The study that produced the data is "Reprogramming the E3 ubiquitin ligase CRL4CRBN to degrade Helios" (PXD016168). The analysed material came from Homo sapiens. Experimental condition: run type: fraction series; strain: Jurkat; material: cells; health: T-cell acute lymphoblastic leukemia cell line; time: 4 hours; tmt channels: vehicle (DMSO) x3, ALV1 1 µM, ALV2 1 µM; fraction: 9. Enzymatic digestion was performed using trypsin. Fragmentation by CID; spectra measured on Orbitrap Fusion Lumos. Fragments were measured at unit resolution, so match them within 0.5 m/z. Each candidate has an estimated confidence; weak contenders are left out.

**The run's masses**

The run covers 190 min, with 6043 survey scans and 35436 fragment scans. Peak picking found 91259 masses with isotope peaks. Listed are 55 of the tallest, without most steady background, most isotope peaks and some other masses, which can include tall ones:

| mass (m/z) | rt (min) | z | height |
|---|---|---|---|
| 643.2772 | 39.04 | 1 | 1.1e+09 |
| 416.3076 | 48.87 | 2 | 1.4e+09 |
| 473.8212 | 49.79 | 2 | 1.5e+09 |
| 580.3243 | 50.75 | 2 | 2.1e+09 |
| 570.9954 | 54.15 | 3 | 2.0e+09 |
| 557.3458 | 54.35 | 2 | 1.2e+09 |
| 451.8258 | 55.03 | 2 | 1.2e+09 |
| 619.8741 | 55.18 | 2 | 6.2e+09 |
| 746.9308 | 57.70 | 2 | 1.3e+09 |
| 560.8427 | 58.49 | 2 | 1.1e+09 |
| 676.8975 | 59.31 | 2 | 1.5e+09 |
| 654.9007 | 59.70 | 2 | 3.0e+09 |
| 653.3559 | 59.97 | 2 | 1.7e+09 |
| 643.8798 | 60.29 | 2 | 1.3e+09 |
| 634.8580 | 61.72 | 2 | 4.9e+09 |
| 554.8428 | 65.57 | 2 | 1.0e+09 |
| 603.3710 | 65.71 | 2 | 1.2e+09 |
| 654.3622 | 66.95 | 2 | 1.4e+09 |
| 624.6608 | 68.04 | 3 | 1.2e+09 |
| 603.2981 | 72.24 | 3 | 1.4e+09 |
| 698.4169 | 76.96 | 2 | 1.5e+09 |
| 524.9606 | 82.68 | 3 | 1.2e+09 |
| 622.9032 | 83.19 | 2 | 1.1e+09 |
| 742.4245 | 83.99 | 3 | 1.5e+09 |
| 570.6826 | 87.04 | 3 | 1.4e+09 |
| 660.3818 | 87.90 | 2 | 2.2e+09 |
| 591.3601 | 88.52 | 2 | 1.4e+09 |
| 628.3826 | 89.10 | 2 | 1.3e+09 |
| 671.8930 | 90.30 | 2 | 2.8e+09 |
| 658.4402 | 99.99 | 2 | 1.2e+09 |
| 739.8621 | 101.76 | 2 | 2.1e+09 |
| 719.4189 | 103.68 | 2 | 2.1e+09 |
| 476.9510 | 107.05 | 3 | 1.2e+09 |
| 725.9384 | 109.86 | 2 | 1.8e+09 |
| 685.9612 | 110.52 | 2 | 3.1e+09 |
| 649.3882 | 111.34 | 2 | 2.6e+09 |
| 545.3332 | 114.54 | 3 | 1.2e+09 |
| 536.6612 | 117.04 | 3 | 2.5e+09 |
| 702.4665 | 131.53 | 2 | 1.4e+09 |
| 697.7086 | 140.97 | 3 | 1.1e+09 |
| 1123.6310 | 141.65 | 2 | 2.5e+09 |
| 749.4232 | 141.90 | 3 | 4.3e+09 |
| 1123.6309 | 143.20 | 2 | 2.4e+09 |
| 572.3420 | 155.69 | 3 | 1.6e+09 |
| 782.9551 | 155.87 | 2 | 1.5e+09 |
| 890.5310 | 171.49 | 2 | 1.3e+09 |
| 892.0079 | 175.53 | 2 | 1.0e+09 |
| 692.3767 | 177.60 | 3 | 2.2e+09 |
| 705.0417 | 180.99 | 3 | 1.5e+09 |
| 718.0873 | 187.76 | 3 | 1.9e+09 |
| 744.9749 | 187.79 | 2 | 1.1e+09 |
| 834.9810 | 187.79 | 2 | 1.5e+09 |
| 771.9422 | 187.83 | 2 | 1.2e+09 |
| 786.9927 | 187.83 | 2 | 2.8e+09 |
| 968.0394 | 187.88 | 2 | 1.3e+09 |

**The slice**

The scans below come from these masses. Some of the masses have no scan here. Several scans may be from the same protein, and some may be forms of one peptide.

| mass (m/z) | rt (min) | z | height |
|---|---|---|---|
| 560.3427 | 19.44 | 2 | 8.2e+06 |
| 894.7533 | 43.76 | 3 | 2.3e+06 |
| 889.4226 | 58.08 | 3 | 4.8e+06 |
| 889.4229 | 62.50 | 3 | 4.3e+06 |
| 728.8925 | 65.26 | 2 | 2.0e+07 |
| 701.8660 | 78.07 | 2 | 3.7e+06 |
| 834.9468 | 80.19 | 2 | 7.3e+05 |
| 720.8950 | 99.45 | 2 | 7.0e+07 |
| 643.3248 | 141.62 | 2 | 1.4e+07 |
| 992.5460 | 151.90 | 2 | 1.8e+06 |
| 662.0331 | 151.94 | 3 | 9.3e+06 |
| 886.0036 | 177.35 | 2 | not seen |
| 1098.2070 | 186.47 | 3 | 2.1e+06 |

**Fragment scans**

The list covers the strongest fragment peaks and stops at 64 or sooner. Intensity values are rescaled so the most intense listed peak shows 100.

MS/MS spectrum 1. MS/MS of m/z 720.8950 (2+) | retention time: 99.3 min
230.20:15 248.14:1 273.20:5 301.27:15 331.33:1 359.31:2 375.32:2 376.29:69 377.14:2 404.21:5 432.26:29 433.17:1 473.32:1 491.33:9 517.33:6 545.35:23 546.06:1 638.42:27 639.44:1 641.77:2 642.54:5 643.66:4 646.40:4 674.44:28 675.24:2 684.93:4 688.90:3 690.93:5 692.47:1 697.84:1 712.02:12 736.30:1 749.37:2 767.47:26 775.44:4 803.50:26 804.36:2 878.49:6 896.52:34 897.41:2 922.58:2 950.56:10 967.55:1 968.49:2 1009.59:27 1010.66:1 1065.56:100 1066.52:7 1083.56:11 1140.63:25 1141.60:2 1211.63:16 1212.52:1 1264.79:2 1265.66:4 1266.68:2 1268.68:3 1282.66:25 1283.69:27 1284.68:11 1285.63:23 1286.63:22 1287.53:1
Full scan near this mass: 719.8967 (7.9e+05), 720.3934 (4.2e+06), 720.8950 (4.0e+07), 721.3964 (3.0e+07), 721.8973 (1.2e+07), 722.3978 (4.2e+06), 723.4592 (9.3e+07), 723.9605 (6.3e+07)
Match: (+229.16)-AMIEEFDK(+229.16)
Match confidence: very strong
Could also be: none in contention
From: Centrin-3 (CETN3, O15182)
Ions assigned:
376.29  y1
491.33  y2
638.42  y3
767.47  y4
896.52  y5
1009.59  y6
1140.63  y7
301.27  b1
432.26  b2
545.35  b3
674.44  b4
803.50  b5
950.56  b6
1065.56  b7
749.37  y4-H2O
375.32  y4-H2O(2+)
878.49  y5-H2O
273.20  a1
404.21  a2
517.33  a3
646.40  a4
775.44  a5
712.02  precursor-H2O(2+)
377.14  y1 isotope
433.17  b2 isotope
639.44  y3 isotope
675.24  b4 isotope
804.36  b5 isotope
897.41  y5 isotope
1010.66  y6 isotope
1066.52  b7 isotope
1141.60  y7 isotope

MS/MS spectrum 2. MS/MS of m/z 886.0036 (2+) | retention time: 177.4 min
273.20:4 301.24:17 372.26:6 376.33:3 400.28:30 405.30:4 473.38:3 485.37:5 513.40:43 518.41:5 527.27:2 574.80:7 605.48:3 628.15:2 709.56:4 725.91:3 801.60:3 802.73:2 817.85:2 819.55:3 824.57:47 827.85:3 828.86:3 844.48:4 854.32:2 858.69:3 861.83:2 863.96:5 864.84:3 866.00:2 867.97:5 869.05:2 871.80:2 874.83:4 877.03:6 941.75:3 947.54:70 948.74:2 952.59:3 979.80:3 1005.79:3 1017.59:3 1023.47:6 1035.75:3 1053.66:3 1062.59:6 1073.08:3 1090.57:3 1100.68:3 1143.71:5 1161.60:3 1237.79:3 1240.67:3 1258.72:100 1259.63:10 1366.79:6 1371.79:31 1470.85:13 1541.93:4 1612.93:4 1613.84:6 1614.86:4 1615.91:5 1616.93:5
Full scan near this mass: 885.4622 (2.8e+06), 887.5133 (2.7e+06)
Match: (+229.16)-AVLPVDGATLAEVMR
Match confidence: very strong
Could also be: none in contention
From: Clustered mitochondria protein homolog (CLUH, O75153)
Ions assigned:
405.30  y3
605.48  y5
819.55  y7
947.54  y9
1062.59  y10
1161.60  y11
1258.72  y12
1371.79  y13
1470.85  y14
301.24  b1
400.28  b2
513.40  b3
709.56  b5
824.57  b6
952.59  b8
1053.66  b9
1237.79  b11
1366.79  b12
1143.71  y11-H2O
1240.67  y12-H2O
1035.75  b9-H2O
273.20  a1
372.26  a2
485.37  a3
877.03  precursor-H2O(2+)
948.74  y9 isotope
1259.63  y12 isotope

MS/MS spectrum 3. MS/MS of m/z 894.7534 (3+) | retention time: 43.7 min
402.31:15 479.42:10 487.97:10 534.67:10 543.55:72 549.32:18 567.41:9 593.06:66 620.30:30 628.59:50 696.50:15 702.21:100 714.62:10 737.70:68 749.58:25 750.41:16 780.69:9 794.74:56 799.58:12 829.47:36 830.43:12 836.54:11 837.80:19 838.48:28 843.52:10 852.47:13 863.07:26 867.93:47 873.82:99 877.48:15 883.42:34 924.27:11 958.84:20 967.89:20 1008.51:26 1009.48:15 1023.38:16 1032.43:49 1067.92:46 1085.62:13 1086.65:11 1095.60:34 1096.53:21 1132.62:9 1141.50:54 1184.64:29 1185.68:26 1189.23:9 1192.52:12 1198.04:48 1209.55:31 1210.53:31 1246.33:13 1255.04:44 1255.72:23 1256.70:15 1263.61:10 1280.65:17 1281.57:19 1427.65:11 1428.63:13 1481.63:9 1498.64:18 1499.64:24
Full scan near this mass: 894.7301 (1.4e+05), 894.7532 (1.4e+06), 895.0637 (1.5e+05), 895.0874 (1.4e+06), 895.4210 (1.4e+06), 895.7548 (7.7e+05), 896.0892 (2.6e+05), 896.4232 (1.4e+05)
Match: (+229.16)-HTVEFNQVAM(+15.99)ANSDGSEAM(+15.99)LNR
Match confidence: very strong
Could also be: none in contention
From: CCR4-NOT transcription complex subunit 6-like (CNOT6L, Q96LI5)
Ions assigned:
402.31  y3
549.32  y4
620.30  y5
836.54  y7
1008.51  y9
1095.60  y10
1209.55  y11
1280.65  y12
1427.65  y13
714.62  y13(2+)
1498.64  y14
799.58  y15(2+)
567.41  b3
696.50  b4
843.52  b5
479.42  b6(2+)
1085.62  b7
543.55  b7(2+)
1184.64  b8
593.06  b8(2+)
1255.72  b9
628.59  b9(2+)
702.21  b10(2+)
737.70  b11(2+)
794.74  b12(2+)
837.80  b13(2+)
924.27  b15(2+)
967.89  b16(2+)
1032.43  b17(2+)
1067.92  b18(2+)
1141.50  b19(2+)
1198.04  b20(2+)
1255.04  b21(2+)
1192.52  y11-NH3
1263.61  y12-NH3
1481.63  y14-NH3
1009.48  y9 isotope
1086.65  b7 isotope
1096.53  y10 isotope
1185.68  b8 isotope
1256.70  b9 isotope

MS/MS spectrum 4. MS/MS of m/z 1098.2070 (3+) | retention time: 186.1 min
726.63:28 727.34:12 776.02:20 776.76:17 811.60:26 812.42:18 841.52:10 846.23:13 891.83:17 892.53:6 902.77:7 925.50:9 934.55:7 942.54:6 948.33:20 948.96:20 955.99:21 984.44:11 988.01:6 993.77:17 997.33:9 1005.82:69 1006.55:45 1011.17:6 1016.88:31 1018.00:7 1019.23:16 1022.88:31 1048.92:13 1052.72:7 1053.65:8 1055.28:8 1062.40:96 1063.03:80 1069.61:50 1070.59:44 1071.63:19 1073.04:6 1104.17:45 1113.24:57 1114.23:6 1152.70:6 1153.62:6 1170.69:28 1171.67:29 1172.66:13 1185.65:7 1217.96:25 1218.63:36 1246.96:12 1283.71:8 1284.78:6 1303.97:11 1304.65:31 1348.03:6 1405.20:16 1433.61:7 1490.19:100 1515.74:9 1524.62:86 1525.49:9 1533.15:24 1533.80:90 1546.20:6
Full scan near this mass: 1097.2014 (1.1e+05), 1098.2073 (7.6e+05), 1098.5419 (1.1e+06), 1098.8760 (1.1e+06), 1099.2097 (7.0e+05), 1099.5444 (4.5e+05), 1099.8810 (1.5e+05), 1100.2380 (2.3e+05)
Match: (+229.16)-QISHTEMEHEVAC(+57.02)LDITPLGDSNGLSPL
Match confidence: strong
Could also be: none in contention
From: DNA damage-binding protein 1 (DDB1, Q16531)
Ions assigned:
1069.61  y11
1170.69  y12
1283.71  y13
925.50  b6
1185.65  b8
726.63  b10(2+)
776.02  b11(2+)
811.60  b12(2+)
948.33  b14(2+)
1005.82  b15(2+)
1062.40  b16(2+)
1217.96  b19(2+)
1303.97  b21(2+)
1533.15  b26(2+)
1304.65  b9-H2O
1433.61  b10-H2O
1284.78  y13 isotope

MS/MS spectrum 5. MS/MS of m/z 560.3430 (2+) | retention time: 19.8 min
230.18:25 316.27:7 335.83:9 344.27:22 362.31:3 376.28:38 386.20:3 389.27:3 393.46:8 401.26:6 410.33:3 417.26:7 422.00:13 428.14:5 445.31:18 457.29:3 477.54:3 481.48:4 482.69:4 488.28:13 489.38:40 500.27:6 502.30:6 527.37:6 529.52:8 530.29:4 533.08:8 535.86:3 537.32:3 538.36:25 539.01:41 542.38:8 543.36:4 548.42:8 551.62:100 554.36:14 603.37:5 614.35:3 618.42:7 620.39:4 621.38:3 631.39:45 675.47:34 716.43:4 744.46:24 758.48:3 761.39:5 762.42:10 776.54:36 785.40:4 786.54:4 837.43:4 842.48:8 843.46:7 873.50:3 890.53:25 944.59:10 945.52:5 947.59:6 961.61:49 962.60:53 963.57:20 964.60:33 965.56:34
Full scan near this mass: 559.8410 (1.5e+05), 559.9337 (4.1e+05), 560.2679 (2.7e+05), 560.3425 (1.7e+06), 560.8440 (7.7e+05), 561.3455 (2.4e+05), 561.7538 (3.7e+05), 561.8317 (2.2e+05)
Match: (+229.16)-ASGGEIK(+229.16)
Match confidence: weak
Could also be: none in contention
From: LIM domain and actin-binding protein 1 (LIMA1, Q9UHB6), if the peptide is right
Ions assigned:
376.28  y1
489.38  y2
618.42  y3
675.47  y4
410.33  y6(2+)
445.31  b3
502.30  b4
631.39  b5
744.46  b6
417.26  a3
603.37  a5
716.43  a6
551.62  precursor-H2O(2+)

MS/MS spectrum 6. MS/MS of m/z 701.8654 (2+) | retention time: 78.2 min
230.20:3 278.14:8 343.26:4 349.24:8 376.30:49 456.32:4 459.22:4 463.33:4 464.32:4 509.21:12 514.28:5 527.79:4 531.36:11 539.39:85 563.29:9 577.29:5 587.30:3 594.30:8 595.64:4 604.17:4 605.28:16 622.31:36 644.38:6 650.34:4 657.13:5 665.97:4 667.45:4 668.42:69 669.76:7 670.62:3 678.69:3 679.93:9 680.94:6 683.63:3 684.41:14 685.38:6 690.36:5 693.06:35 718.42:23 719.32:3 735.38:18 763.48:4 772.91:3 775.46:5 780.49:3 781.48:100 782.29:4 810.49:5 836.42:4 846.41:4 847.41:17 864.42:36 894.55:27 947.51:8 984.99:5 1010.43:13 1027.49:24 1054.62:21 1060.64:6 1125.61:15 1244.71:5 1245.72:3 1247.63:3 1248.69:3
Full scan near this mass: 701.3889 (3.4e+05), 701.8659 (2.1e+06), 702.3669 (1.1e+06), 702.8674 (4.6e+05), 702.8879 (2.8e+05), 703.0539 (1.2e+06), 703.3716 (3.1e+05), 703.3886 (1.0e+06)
Match: YNAC(+57.02)ILEYK(+229.16)
Match confidence: very strong
Could also be: none in contention
From: DNA damage-binding protein 1 (DDB1, Q16531)
Ions assigned:
376.30  y1
539.39  y2
668.42  y3
781.48  y4
894.55  y5
1054.62  y6
527.79  y6(2+)
1125.61  y7
563.29  y7(2+)
278.14  b2
349.24  b3
509.21  b4
622.31  b5
735.38  b6
864.42  b7
1027.49  b8
650.34  y3-H2O
763.48  y4-H2O
605.28  b5-NH3
718.42  b6-NH3
846.41  b7-H2O
847.41  b7-NH3
1010.43  b8-NH3
594.30  a5
836.42  a7
693.06  precursor-H2O(2+)
719.32  b6-NH3 isotope
782.29  y4 isotope

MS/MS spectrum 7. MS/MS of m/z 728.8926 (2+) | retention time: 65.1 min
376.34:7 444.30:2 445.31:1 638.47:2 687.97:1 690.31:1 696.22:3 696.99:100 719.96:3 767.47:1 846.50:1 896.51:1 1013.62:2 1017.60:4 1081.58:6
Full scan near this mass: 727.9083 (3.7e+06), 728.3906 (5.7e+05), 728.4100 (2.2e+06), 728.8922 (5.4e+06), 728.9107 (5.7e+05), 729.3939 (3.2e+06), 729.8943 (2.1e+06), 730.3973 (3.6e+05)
Compared with scan 1, this peptide measures about 16.00 Da heavier. The peaks in common include that scan's y1 and y3. Moved by the same mass: that scan's b7 to 1081.58.
Match: (+229.16)-AM(+15.99)IEEFDK(+229.16)
Match confidence: strong
Could also be: none in contention
From: Centrin-3 (CETN3, O15182)
Ions assigned:
376.34  y1
638.47  y3
1081.58  b7
719.96  precursor-H2O(2+)

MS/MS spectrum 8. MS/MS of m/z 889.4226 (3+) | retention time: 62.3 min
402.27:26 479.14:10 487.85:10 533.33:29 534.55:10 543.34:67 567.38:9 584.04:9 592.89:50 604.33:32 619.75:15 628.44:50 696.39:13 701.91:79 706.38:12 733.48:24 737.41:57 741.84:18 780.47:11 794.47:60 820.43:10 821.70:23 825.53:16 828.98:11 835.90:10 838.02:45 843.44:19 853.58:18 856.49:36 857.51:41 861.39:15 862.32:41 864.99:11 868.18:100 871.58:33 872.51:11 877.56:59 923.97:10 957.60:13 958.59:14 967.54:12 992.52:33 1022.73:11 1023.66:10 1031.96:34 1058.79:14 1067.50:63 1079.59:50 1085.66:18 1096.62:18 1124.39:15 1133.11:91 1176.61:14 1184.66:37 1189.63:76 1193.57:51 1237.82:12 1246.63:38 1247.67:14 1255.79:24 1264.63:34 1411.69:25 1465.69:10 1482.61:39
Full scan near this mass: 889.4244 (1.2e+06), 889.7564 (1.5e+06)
Compared with scan 3, this peptide measures about 15.99 Da lighter. Shared peaks include that scan's b11(2+), b12(2+), b13(2+), b15(2+), b16(2+), b17(2+), b18(2+) and y3. Shifted by that mass, divided by the ion's charge: scan 3's b19(2+) to 1133.11, b20(2+) to 1189.63, b21(2+) to 1246.63, y4 to 533.33, y5 to 604.33.
Match: (+229.16)-HTVEFNQVAM(+15.99)ANSDGSEAMLNR
Match confidence: very strong
Could also be: none in contention
From: CCR4-NOT transcription complex subunit 6-like (CNOT6L, Q96LI5)
Ions assigned:
402.27  y3
533.33  y4
604.33  y5
733.48  y6
820.43  y7
877.56  y8
992.52  y9
1079.59  y10
1193.57  y11
1264.63  y12
1411.69  y13
706.38  y13(2+)
1482.61  y14
741.84  y14(2+)
567.38  b3
696.39  b4
843.44  b5
957.60  b6
1085.66  b7
543.34  b7(2+)
1184.66  b8
592.89  b8(2+)
1255.79  b9
628.44  b9(2+)
701.91  b10(2+)
737.41  b11(2+)
794.47  b12(2+)
838.02  b13(2+)
923.97  b15(2+)
967.54  b16(2+)
1031.96  b17(2+)
1067.50  b18(2+)
1133.11  b19(2+)
1189.63  b20(2+)
1246.63  b21(2+)
1465.69  y14-NH3
825.53  b5-H2O
828.98  b13-H2O(2+)
958.59  b16-H2O(2+)

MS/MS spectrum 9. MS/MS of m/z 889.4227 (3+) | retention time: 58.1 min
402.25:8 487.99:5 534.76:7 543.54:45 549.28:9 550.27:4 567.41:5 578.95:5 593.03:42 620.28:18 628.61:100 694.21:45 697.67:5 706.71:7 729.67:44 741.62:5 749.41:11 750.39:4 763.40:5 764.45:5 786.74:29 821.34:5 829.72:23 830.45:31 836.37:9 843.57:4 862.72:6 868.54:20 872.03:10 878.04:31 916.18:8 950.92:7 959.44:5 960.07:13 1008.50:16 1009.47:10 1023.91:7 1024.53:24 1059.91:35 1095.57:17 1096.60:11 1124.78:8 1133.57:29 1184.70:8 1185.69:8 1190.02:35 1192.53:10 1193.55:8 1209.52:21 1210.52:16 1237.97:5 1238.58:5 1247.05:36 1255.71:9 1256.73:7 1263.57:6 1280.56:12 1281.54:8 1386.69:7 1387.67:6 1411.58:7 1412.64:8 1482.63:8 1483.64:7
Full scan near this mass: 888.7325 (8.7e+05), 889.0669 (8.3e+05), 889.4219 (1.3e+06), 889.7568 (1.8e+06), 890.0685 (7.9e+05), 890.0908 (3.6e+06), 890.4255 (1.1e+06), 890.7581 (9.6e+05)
Same precursor as scan 8, but 4 min earlier. A modification may sit on another residue here, which would move the fragments between the two sites. Shared peaks include that scan's b8(2+), b9, b9(2+), b20(2+), b21(2+), y3, y13 and y14.
Match: (+229.16)-HTVEFNQVAMANSDGSEAM(+15.99)LNR
Match confidence: very strong
Could also be: none in contention
From: CCR4-NOT transcription complex subunit 6-like (CNOT6L, Q96LI5)
Ions assigned:
402.25  y3
549.28  y4
620.28  y5
749.41  y6
836.37  y7
1008.50  y9
1095.57  y10
1209.52  y11
1280.56  y12
1411.58  y13
1482.63  y14
567.41  b3
843.57  b5
543.54  b7(2+)
1184.70  b8
593.03  b8(2+)
1255.71  b9
628.61  b9(2+)
1386.69  b10
694.21  b10(2+)
729.67  b11(2+)
786.74  b12(2+)
916.18  b15(2+)
959.44  b16(2+)
1023.91  b17(2+)
1059.91  b18(2+)
1190.02  b20(2+)
1247.05  b21(2+)
1192.53  y11-NH3
1263.57  y12-NH3
750.39  y6 isotope
1009.47  y9 isotope
1096.60  y10 isotope
1193.55  y11-NH3 isotope
1210.52  y11 isotope
1256.73  b9 isotope
1281.54  y12 isotope
1387.67  b10 isotope
1412.64  y13 isotope
1483.64  y14 isotope

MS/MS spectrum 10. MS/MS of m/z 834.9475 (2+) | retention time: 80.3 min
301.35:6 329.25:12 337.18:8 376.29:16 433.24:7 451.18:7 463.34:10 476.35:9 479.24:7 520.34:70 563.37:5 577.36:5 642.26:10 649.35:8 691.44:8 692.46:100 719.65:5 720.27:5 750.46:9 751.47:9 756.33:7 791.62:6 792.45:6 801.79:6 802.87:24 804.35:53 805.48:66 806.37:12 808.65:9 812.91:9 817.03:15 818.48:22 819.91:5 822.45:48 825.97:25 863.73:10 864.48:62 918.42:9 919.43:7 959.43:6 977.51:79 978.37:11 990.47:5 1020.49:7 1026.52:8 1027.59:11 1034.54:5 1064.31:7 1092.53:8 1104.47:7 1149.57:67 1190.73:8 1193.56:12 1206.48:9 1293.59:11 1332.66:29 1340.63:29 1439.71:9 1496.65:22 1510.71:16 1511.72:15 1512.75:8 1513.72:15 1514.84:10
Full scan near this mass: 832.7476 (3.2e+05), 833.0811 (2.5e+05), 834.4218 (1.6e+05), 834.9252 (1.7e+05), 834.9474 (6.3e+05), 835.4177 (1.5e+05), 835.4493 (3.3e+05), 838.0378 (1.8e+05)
Match: (+229.16)-VFTDGDLGDSGK(+229.16)
Match confidence: very strong
Could also be: none in contention
From: Clustered mitochondria protein homolog (CLUH, O75153)
Ions assigned:
376.29  y1
433.24  y2
520.34  y3
805.48  y6
977.51  y8
1092.53  y9
1193.56  y10
1340.63  y11
329.25  b1
476.35  b2
577.36  b3
864.48  b6
1034.54  b8
1149.57  b9
1293.59  b11
301.35  a1
692.46  y5 or b4
825.97  precursor-H2O(2+)
806.37  y6 isotope
978.37  y8 isotope

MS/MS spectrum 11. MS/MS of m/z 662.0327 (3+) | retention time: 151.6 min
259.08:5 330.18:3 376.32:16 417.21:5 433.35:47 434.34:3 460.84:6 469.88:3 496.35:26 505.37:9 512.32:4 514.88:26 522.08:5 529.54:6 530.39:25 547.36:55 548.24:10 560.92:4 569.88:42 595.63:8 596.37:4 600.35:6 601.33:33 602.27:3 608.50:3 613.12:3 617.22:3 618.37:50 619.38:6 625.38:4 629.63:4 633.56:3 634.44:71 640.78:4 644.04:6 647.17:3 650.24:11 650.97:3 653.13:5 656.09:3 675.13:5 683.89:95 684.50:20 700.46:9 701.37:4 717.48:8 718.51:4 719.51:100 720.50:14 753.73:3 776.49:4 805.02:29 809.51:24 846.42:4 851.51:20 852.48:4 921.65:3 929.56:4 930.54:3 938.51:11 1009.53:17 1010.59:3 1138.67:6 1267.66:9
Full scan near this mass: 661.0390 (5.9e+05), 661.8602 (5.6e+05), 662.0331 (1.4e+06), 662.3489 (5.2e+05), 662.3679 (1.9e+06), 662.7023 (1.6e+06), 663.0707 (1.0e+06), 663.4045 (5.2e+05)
Match: (+229.16)-IYTIMSAEEVANGK(+229.16)
Match confidence: very strong
Could also be: none in contention
From: CCR4-NOT transcription complex subunit 6-like (CNOT6L, Q96LI5)
Ions assigned:
376.32  y1
433.35  y2
547.36  y3
618.37  y4
717.48  y5
846.42  y6
851.51  b5
938.51  b6
1009.53  b7
505.37  b7(2+)
1138.67  b8
569.88  b8(2+)
1267.66  b9
634.44  b9(2+)
683.89  b10(2+)
719.51  b11(2+)
776.49  b12(2+)
805.02  b13(2+)
530.39  y3-NH3
600.35  y4-H2O
601.33  y4-NH3
700.46  y5-NH3
514.88  y8-H2O(2+)
496.35  b7-H2O(2+)
560.92  b8-H2O(2+)
625.38  b9-H2O(2+)
434.34  y2 isotope
548.24  y3 isotope
602.27  y4-NH3 isotope
619.38  y4 isotope
701.37  y5-NH3 isotope
718.51  y5 isotope
852.48  b5 isotope
1010.59  b7 isotope

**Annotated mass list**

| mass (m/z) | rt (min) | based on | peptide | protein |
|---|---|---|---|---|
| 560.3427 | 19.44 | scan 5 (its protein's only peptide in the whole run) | (+229.16)-ASGGEIK(+229.16) (uncertain) | LIMA1, if the peptide is right (rests on one peptide) |
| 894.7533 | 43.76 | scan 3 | (+229.16)-HTVEFNQVAM(+15.99)ANSDGSEAM(+15.99)LNR | CNOT6L |
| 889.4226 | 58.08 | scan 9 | (+229.16)-HTVEFNQVAMANSDGSEAM(+15.99)LNR | CNOT6L |
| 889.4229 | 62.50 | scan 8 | (+229.16)-HTVEFNQVAM(+15.99)ANSDGSEAMLNR | CNOT6L |
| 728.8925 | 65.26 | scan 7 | (+229.16)-AM(+15.99)IEEFDK(+229.16) | CETN3 |
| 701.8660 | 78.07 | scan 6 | YNAC(+57.02)ILEYK(+229.16) | DDB1 |
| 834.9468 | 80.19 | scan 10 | (+229.16)-VFTDGDLGDSGK(+229.16) | CLUH |
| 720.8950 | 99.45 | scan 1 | (+229.16)-AMIEEFDK(+229.16) | CETN3 |
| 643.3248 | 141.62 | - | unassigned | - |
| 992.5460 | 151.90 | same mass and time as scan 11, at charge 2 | (+229.16)-IYTIMSAEEVANGK(+229.16) | CNOT6L |
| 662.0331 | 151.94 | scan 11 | (+229.16)-IYTIMSAEEVANGK(+229.16) | CNOT6L |
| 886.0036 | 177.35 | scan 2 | (+229.16)-AVLPVDGATLAEVMR | CLUH |
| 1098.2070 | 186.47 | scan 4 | (+229.16)-QISHTEMEHEVAC(+57.02)LDITPLGDSNGLSPL | DDB1 |

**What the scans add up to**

- Scans 2 and 10: 2 peptides of Clustered mitochondria protein homolog (CLUH, O75153). These scans cover residues 161-172 and 766-780 of its 1309 residues.
- Scans 3, 8, 9 and 11: 2 peptides of CCR4-NOT transcription complex subunit 6-like (CNOT6L, Q96LI5). These scans cover residues 19-32 and 298-319 of its 555 residues.
- Scans 4 and 6: 2 peptides of DNA damage-binding protein 1 (DDB1, Q16531). These scans cover residues 84-92 and 528-555 of its 1140 residues.